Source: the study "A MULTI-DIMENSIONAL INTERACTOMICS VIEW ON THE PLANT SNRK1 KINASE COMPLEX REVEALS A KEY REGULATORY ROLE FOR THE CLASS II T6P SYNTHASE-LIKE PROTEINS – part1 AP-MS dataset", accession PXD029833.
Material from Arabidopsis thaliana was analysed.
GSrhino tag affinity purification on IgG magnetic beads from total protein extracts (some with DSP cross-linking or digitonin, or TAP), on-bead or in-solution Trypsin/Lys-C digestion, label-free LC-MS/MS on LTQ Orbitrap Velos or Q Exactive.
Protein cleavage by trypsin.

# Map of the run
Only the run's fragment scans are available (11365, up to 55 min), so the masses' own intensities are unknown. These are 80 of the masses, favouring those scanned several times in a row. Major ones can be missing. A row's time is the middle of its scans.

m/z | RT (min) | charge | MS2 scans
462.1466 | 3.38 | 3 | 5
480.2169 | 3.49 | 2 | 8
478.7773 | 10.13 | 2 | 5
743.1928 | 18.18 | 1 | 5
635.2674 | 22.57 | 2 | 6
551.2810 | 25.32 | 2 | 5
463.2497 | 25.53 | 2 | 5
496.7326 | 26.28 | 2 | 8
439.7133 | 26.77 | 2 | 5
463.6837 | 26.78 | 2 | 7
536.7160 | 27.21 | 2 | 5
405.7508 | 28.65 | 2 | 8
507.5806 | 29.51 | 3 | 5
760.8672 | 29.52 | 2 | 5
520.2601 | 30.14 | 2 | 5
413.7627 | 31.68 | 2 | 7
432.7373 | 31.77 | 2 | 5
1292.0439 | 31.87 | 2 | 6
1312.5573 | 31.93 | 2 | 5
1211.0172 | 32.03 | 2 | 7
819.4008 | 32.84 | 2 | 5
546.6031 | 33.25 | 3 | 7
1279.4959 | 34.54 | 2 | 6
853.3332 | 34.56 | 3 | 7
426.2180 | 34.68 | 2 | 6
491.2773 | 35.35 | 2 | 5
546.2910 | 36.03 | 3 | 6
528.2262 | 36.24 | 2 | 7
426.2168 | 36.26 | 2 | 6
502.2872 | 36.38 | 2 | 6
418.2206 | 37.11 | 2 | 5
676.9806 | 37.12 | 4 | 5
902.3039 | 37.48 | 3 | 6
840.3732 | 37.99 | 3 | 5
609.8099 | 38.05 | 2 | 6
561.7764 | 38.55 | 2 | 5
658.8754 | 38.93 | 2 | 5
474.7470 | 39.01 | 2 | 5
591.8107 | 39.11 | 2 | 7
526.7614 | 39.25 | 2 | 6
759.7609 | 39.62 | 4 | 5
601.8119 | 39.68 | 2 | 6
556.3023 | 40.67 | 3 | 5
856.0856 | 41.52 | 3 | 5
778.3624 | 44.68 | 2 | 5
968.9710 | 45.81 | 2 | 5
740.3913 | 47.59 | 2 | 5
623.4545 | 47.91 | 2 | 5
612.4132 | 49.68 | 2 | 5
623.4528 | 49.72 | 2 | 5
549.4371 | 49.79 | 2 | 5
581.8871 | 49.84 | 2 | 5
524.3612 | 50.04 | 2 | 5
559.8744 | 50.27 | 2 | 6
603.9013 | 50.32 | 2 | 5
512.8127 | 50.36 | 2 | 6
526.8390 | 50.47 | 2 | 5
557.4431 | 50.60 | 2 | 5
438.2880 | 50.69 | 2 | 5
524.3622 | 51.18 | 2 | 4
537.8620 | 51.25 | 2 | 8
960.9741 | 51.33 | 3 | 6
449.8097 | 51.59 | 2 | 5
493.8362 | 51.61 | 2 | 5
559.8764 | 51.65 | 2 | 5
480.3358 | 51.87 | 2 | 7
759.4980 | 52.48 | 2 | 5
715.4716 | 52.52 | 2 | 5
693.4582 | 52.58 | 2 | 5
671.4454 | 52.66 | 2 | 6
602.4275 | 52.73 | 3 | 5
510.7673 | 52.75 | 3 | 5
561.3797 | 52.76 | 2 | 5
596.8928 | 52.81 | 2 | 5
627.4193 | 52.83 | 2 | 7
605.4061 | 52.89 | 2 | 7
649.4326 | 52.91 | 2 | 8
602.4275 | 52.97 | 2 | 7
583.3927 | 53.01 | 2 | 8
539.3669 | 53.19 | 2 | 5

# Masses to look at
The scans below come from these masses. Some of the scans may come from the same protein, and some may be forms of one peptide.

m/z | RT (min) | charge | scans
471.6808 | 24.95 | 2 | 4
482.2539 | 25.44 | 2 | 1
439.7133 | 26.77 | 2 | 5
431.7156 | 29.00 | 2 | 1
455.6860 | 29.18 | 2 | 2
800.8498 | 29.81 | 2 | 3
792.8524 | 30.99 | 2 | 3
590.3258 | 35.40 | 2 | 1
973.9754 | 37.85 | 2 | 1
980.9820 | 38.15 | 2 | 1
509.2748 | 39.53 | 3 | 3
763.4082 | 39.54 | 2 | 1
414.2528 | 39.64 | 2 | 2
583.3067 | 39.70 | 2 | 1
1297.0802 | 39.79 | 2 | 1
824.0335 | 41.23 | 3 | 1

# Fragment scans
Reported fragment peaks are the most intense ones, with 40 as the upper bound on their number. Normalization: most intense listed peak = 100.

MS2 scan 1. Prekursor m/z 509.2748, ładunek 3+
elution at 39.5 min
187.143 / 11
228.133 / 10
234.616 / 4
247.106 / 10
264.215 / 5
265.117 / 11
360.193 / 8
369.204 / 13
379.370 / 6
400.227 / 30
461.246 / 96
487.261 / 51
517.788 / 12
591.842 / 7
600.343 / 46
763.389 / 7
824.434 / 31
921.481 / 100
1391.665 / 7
Identified fragments: 228.133 b3, 247.106 int YT-18, 265.117 int YT, 369.204 y7^2, 400.227 y4, 461.246 y9^2, 487.261 y5, 517.788 y10^2, 600.343 y6, 824.434 y8, 921.481 y9
Proposed peptide: GGIYTLPSHLSPGAR
Chance of being right: 0.99
Protein: SNF1-related protein kinase catalytic subunit alpha KIN10 (KIN10, Q38997)

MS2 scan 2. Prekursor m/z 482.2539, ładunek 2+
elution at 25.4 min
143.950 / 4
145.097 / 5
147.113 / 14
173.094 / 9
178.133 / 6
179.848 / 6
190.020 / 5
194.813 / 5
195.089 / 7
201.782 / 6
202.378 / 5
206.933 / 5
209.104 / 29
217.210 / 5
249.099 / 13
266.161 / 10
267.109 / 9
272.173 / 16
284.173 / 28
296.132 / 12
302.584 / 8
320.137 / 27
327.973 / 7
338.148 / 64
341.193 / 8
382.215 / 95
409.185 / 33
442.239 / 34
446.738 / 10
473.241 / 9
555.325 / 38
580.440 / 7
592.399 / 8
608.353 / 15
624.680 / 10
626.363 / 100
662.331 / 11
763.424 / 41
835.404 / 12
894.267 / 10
Identified fragments: 147.113 y1, 173.094 a2, 195.089 int GH, 209.104 int HA, 249.099 int EH-18, 266.161 y2-18, 267.109 int EH, 284.173 y2, 320.137 b3-18, 338.148 b3, 341.193 y3, 382.215 y7^2, 409.185 b4, 442.239 y4, 446.738 y8^2, 555.325 y5, 608.353 y6-18, 626.363 y6, 662.331 b7-18, 763.424 y7
Proposed peptide: AEHALTGHK
Chance of being right: 0.99
Protein: SNF1-related protein kinase catalytic subunit alpha KIN10 (KIN10, Q38997)

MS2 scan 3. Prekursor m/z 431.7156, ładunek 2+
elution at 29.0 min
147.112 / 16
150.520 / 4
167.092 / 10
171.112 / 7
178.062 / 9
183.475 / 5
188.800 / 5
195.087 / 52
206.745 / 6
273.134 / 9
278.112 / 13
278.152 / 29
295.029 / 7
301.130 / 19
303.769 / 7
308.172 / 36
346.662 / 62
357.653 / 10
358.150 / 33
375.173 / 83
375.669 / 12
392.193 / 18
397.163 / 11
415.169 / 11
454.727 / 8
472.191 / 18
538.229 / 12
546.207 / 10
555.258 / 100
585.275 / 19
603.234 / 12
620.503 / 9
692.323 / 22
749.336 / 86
Identified fragments: 147.112 y1, 167.092 int GH-28, 171.112 b2, 195.087 int GH, 273.134 int HY-28, 278.112 int YN, 278.152 y2, 301.130 int HY, 308.172 b3, 346.662 y5^2, 358.150 int GHY, 375.173 y6^2, 392.193 y3, 415.169 int HYN, 472.191 int GHYN, 538.229 y4-17, 546.207 int HYNM, 555.258 y4, 585.275 b5, 692.323 y5, 749.336 y6
Proposed peptide: IGHYNMK
Chance of being right: 0.99
Protein: SNF1-related protein kinase catalytic subunit alpha KIN10 (KIN10, Q38997) (or a close relative)

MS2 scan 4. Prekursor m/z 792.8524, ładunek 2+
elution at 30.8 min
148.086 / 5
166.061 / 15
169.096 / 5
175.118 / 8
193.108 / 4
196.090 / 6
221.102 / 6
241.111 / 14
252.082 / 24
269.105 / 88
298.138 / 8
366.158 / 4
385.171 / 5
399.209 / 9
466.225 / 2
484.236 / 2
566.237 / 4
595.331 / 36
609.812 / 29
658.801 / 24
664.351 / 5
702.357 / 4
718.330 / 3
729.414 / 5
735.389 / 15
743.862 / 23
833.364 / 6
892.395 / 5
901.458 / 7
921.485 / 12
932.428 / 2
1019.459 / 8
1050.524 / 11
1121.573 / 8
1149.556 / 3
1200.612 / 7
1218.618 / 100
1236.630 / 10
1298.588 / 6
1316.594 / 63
Identified fragments: 169.096 int PA, 175.118 y1, 241.111 a2, 269.105 b2, 298.138 int PAE, 366.158 b3, 385.171 int PAES, 399.209 y3, 484.236 int PAESV, 566.237 b5, 595.331 y5, 609.812 y12-98^2, 658.801 y12^2, 664.351 y6-98, 718.330 y13-18^2, 735.389 y7-98, 743.862 precursor-98^2, 833.364 y7, 892.395 b9-98, 921.485 y9-98, 932.428 y8, 1019.459 y9, 1050.524 y10-98, 1121.573 y11-98, 1218.618 y12-98, 1298.588 y12-18, 1316.594 y12
Proposed peptide: MHPAESVAS[Phospho]PVSHR
Chance of being right: 0.99
Protein: SNF1-related protein kinase catalytic subunit alpha KIN10 (KIN10, Q38997)

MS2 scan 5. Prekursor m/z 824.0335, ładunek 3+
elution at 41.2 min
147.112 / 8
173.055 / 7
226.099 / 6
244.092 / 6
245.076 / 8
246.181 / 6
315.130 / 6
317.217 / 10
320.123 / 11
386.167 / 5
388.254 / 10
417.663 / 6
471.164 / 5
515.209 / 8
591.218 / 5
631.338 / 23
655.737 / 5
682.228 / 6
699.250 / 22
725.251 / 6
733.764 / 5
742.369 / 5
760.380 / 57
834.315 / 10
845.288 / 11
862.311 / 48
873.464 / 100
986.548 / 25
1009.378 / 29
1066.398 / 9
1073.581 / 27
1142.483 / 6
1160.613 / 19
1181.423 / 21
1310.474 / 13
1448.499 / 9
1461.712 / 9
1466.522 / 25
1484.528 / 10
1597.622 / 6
Identified fragments: 147.112 y1, 173.055 int GD, 244.092 int EN, 245.076 int DE, 246.181 y2, 315.130 int NEA, 317.217 y3, 320.123 int FGD, 386.167 int NEAA, 388.254 y4, 471.164 b4, 591.218 b10^2, 631.338 y6, 655.737 b11^2, 682.228 b6-17, 699.250 b6, 733.764 b13-18^2, 742.369 y7-18, 760.380 y7, 834.315 a7, 845.288 b7-17, 862.311 b7, 873.464 y8, 986.548 y9, 1009.378 b8, 1066.398 b9, 1073.581 y10, 1160.613 y11, 1181.423 b10, 1310.474 b11, 1461.712 y14, 1466.522 b13-18, 1484.528 b13, 1597.622 b14
Proposed peptide: SMHDNNYFGDESSIIENEAAVK
Chance of being right: 0.99
Protein: SNF1-related protein kinase catalytic subunit alpha KIN10 (KIN10, Q38997)

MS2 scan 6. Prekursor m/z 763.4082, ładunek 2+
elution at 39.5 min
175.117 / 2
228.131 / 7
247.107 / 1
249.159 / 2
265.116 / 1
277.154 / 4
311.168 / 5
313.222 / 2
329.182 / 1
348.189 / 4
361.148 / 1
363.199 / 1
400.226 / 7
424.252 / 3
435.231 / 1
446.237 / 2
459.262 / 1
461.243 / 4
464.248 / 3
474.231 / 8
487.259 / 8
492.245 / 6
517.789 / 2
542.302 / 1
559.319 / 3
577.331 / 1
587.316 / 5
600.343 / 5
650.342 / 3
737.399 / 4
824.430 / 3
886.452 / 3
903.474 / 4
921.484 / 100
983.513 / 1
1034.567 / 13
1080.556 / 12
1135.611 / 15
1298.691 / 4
The same neutral mass as scan 1, in a different charge state and at about the same time. Shared peaks include scan 1's b3, y4, y5, y6, y8, y9, y9^2 and y10^2.
Identified fragments: 175.117 y1, 228.131 b3, 247.107 int YT-18, 265.116 int YT, 400.226 y4, 435.231 int LPSH, 461.243 y9^2, 464.248 a5, 474.231 b5-18, 487.259 y5, 492.245 b5, 517.789 y10^2, 587.316 b6-18, 600.343 y6, 737.399 y7, 824.430 y8, 903.474 y9-18, 921.484 y9, 1034.567 y10, 1135.611 y11, 1298.691 y12
Proposed peptide: GGIYTLPSHLSPGAR
Chance of being right: 0.99
Protein: SNF1-related protein kinase catalytic subunit alpha KIN10 (KIN10, Q38997)
Probable co-eluting peptide: YLAVPPPDTVQQAK (2+, m/z 763.92): 277.154 b2, 348.189 b3, 886.452 y8, 983.513 y9, 1080.556 y10

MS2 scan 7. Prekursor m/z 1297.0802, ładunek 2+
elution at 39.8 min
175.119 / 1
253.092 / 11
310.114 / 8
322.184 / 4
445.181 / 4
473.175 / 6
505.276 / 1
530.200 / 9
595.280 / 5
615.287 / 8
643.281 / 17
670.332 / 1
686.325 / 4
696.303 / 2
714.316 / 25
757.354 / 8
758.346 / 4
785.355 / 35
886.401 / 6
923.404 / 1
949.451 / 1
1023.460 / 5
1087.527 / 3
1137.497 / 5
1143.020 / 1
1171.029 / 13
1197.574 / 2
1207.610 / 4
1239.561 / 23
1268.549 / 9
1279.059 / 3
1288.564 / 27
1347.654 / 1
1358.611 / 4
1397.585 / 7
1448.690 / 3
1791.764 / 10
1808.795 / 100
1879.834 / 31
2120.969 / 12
Identified fragments: 175.119 y1, 253.092 b2, 310.114 b3, 322.184 y2, 445.181 a4, 473.175 b4, 530.200 b5, 595.280 y5, 615.287 a6, 643.281 b6, 686.325 a7, 696.303 b7-18, 714.316 b7, 758.346 y6, 785.355 b8, 886.401 y7, 1023.460 y8, 1137.497 y9, 1171.029 y21^2, 1239.561 y22^2, 1268.549 y10, 1288.564 precursor-17^2, 1397.585 y11, 1791.764 y15-17, 1808.795 y15, 1879.834 y16, 2120.969 y19
Proposed peptide: DHGYGLAAPSNIEMNHQYGSEFR
Chance of being right: 0.99
Protein: hypothetical protein (At5g62760, A0A654GDK5)

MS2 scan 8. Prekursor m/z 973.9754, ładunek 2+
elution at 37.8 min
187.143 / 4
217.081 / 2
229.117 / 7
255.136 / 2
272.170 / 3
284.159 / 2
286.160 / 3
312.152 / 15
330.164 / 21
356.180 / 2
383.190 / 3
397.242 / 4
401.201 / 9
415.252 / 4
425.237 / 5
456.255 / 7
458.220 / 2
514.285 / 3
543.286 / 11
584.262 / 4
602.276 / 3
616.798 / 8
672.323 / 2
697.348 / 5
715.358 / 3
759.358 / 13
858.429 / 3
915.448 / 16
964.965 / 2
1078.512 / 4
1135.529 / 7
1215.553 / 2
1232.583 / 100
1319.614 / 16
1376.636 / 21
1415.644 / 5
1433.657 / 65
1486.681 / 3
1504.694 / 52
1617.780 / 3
Identified fragments: 217.081 int DT, 229.117 b2, 272.170 y2, 312.152 b3-18, 330.164 b3, 401.201 int DTIA, 425.237 b4-18, 456.255 y4, 514.285 b5, 543.286 y5, 616.798 y12^2, 672.323 y6, 697.348 b8-18, 715.358 b8, 759.358 y7, 858.429 y8, 915.448 y9, 964.965 precursor-18^2, 1078.512 y10, 1135.529 y11, 1215.553 y12-17, 1232.583 y12, 1319.614 y13, 1376.636 y14, 1415.644 y15-18, 1433.657 y15, 1486.681 y16-18, 1504.694 y16, 1617.780 y17
Proposed peptide: IDTIAGGSPGYGVSESPSPR
Chance of being right: 0.99
Protein: hypothetical protein (At5g62760, A0A654GDK5)

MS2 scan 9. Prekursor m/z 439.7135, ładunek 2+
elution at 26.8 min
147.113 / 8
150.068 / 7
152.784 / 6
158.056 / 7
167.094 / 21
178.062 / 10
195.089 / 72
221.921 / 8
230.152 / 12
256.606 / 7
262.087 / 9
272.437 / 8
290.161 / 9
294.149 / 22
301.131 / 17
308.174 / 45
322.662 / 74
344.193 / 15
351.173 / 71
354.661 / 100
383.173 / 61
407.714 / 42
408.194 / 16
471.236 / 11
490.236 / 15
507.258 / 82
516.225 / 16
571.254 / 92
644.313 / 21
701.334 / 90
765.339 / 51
Compared with scan 3, the neutral mass is about 16.00 Da heavier. Recurring here: scan 3's b3 and y1. Moved by the same mass, divided by the ion's charge: that scan's y2 to 294.149, y3 to 408.194, y4 to 571.254, y5^2 to 354.661, y6 to 765.339.
Identified fragments: 147.113 y1, 167.094 int GH-28, 195.089 int GH, 230.152 y2-64, 262.087 int NM[Oxidation], 290.161 b3-18, 294.149 y2, 301.131 int HY, 308.174 b3, 322.662 y5-64^2, 344.193 y3-64, 351.173 y6-64^2, 354.661 y5^2, 383.173 y6^2, 407.714 precursor-64^2, 408.194 y3, 471.236 b4, 507.258 y4-64, 571.254 y4, 644.313 y5-64, 701.334 y6-64, 765.339 y6
Proposed peptide: IGHYNM[Oxidation]K
Chance of being right: 0.99
Protein: SNF1-related protein kinase catalytic subunit alpha KIN10 (KIN10, Q38997) (or a close relative)

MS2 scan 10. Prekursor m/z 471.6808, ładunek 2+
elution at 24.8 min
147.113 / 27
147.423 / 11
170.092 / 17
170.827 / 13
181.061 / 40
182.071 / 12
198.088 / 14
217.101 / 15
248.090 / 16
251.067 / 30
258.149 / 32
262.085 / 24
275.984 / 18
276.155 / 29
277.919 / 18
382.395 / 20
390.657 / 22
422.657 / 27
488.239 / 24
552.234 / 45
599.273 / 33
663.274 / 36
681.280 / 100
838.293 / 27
Identified fragments: 147.113 y1, 198.088 b2-64, 258.149 y2-18, 262.085 b2, 276.155 y2, 488.239 y4-64, 552.234 y4, 663.274 y5-18, 681.280 y5
Proposed peptide: NM[Oxidation]EM[Oxidation]EEK
Chance of being right: 0.98
Protein: SNF1-related protein kinase catalytic subunit alpha KIN10 (KIN10, Q38997) (or a close relative)

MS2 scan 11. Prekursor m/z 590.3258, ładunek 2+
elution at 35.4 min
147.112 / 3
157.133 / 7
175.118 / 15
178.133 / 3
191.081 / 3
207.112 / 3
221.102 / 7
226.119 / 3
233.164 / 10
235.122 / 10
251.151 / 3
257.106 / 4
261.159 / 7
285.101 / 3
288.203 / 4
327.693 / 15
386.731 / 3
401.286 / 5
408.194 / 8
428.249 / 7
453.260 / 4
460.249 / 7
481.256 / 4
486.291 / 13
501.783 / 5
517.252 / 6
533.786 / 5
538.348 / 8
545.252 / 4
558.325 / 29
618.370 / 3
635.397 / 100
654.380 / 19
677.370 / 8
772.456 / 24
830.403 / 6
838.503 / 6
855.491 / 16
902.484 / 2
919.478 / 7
Identified fragments: 175.118 y1, 233.164 a2, 251.151 int HI, 257.106 int M[Oxidation]H-28, 261.159 b2, 285.101 int M[Oxidation]H, 288.203 y2, 386.731 y6^2, 401.286 y3, 408.194 b3, 428.249 y7-64^2, 460.249 y7^2, 481.256 b4-64, 501.783 y8-64^2, 533.786 y8^2, 538.348 y4, 545.252 b4, 558.325 precursor-64^2, 618.370 y5-17, 635.397 y5, 772.456 y6, 855.491 y7-64
Proposed peptide: LFM[Oxidation]HPHIIR
Chance of being right: 0.98
Protein: SNF1-related protein kinase catalytic subunit alpha KIN10 (KIN10, Q38997) (or a close relative)

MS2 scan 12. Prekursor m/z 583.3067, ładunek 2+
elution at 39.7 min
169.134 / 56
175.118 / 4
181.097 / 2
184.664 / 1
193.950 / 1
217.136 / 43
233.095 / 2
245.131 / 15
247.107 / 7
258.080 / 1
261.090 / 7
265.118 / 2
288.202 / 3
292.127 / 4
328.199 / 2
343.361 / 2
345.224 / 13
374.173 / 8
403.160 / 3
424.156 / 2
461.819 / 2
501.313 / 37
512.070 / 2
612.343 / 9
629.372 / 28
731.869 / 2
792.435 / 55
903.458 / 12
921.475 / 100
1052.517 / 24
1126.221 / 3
Identified fragments: 175.118 y1, 217.136 a2, 233.095 int ME-28, 245.131 b2, 261.090 int ME, 288.202 y2, 292.127 int YQ, 328.199 y3-17, 345.224 y3, 374.173 b3, 424.156 int MEY, 501.313 y5, 612.343 y6-17, 629.372 y6, 792.435 y7, 903.458 y8-18, 921.475 y8, 1052.517 y9
Proposed peptide: LMEYQGVGLR
Chance of being right: 0.99
Protein: SNF1-related protein kinase catalytic subunit alpha KIN10 (KIN10, Q38997)

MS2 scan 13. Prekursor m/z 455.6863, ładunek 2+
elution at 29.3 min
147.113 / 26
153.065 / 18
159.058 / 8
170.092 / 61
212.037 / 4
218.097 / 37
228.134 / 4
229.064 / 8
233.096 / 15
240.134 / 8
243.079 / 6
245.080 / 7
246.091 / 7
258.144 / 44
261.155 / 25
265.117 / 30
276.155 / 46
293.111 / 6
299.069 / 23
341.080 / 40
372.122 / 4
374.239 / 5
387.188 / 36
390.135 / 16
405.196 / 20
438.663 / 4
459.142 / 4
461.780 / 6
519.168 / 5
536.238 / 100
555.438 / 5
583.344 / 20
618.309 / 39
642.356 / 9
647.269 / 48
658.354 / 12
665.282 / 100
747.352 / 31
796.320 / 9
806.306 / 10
Identified fragments: 147.113 y1, 218.097 a2, 229.064 b2-17, 246.091 b2, 258.144 y2-18, 276.155 y2, 372.122 int EME-18, 387.188 y3-18, 390.135 int EME, 405.196 y3, 536.238 y4, 647.269 y5-18, 665.282 y5, 796.320 y6
Proposed peptide: NMEMEEK
Chance of being right: 0.99
Protein: SNF1-related protein kinase catalytic subunit alpha KIN10 (KIN10, Q38997) (or a close relative)

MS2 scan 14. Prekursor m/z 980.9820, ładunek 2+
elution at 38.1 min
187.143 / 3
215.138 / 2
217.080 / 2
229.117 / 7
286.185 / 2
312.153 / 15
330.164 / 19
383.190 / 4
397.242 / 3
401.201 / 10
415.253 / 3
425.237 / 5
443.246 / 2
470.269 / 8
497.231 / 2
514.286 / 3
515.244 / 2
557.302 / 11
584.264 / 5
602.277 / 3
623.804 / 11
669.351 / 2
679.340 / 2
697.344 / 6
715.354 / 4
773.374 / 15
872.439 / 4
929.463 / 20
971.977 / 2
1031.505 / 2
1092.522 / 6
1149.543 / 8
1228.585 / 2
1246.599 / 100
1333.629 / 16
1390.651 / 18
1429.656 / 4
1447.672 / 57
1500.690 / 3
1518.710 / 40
Compared with scan 8, the neutral mass is about 14.01 Da heavier. Recurring here: scan 8's b2, b3, b5 and b8. Shifted by that mass: scan 8's y2 to 286.185, y4 to 470.269, y5 to 557.302, y7 to 773.374, y8 to 872.439.
Identified fragments: 187.143 int TI-28, 215.138 int TI, 217.080 int DT, 229.117 b2, 286.185 y2, 312.153 b3-18, 330.164 b3, 401.201 int DTIA, 415.253 a4, 425.237 b4-18, 443.246 b4, 470.269 y4, 514.286 b5, 557.302 y5, 623.804 y12^2, 697.344 b8-18, 715.354 b8, 773.374 y7, 872.439 y8, 929.463 y9, 971.977 precursor-18^2, 1092.522 y10, 1149.543 y11, 1228.585 y12-18, 1246.599 y12, 1333.629 y13, 1390.651 y14, 1429.656 y15-18, 1447.672 y15, 1500.690 y16-18, 1518.710 y16
Proposed peptide: IDTIAGGSPGYGVSESPSPR[Methyl]
Chance of being right: 0.85
Protein: hypothetical protein (At5g62760, A0A654GDK5)

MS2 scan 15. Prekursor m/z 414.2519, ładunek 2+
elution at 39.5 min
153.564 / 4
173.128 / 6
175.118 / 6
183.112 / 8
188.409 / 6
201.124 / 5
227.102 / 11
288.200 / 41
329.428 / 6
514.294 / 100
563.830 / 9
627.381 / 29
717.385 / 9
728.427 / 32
Identified fragments: 173.128 a2, 175.118 y1, 183.112 b2-18, 201.124 b2, 227.102 int PE, 288.200 y2, 514.294 y4, 627.381 y5, 728.427 y6
Proposed peptide: VTIPEIR
Chance of being right: 0.99
Protein: SNF1-related protein kinase catalytic subunit alpha KIN10 (KIN10, Q38997)

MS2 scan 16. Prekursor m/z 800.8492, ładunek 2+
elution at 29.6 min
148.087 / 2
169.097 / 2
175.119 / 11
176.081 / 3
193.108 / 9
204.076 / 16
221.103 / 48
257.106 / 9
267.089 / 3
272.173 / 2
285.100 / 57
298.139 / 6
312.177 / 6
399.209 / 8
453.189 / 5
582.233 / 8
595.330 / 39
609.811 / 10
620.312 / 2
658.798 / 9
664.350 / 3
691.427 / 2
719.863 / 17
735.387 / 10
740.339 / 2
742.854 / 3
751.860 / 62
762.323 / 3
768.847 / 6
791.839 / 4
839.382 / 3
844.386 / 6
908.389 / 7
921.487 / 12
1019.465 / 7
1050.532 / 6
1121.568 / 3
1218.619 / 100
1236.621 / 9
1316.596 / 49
Against scan 4, the neutral mass is about 15.99 Da heavier. Shared peaks include that scan's y1, y3, y5, y9, y12 and y12^2. Moved by the same mass: that scan's b2 to 285.100, b5 to 582.233.
Identified fragments: 169.097 int PA, 175.119 y1, 221.103 b2-64, 257.106 a2, 267.089 b2-18, 285.100 b2, 298.139 int PAE, 312.177 y2, 399.209 y3, 453.189 b4, 582.233 b5, 595.330 y5, 609.811 y12-98^2, 658.798 y12^2, 664.350 y6-98, 735.387 y7-98, 751.860 precursor-98^2, 762.323 y6, 768.847 precursor-64^2, 791.839 precursor-18^2, 908.389 b9-98, 921.487 y9-98, 1019.465 y9, 1050.532 y10-98, 1121.568 y11-98, 1218.619 y12-98, 1316.596 y12
Proposed peptide: M[Oxidation]HPAESVAS[Phospho]PVSHR
Chance of being right: 0.99
Protein: SNF1-related protein kinase catalytic subunit alpha KIN10 (KIN10, Q38997)

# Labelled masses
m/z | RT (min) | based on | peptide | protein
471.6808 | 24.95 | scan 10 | NM[Oxidation]EM[Oxidation]EEK | KIN10 (or a close relative)
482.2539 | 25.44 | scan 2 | AEHALTGHK | KIN10
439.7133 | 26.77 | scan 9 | IGHYNM[Oxidation]K | KIN10 (or a close relative)
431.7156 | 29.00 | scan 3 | IGHYNMK | KIN10 (or a close relative)
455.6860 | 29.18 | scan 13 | NMEMEEK | KIN10 (or a close relative)
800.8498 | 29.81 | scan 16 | M[Oxidation]HPAESVAS[Phospho]PVSHR | KIN10
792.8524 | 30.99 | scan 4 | MHPAESVAS[Phospho]PVSHR | KIN10
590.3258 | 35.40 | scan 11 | LFM[Oxidation]HPHIIR | KIN10 (or a close relative)
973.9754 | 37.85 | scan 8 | IDTIAGGSPGYGVSESPSPR | hypothetical protein (A0A654GDK5)
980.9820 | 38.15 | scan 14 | IDTIAGGSPGYGVSESPSPR[Methyl] | hypothetical protein (A0A654GDK5)
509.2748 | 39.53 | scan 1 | GGIYTLPSHLSPGAR | KIN10
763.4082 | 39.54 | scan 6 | GGIYTLPSHLSPGAR | KIN10
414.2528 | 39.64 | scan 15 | VTIPEIR | KIN10
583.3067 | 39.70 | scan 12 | LMEYQGVGLR | KIN10
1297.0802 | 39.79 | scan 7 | DHGYGLAAPSNIEMNHQYGSEFR | hypothetical protein (A0A654GDK5)
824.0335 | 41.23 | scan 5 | SMHDNNYFGDESSIIENEAAVK | KIN10

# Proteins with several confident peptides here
- Scans 1, 2, 3, 4, 5, 6, 9, 10, 11, 12, 13, 15 and 16: 9 peptides of SNF1-related protein kinase catalytic subunit alpha KIN10 (KIN10, Q38997). These scans cover residues 36-44, 57-63, 73-81, 231-245, 260-266, 356-369, 373-382, 422-428 and 444-465 of its 512 residues. 3 of the peptides could also come from a close relative.
- Scans 7, 8 and 14: 2 peptides of hypothetical protein (At5g62760, A0A654GDK5). These scans cover residues 115-134 and 148-170 of its 644 residues.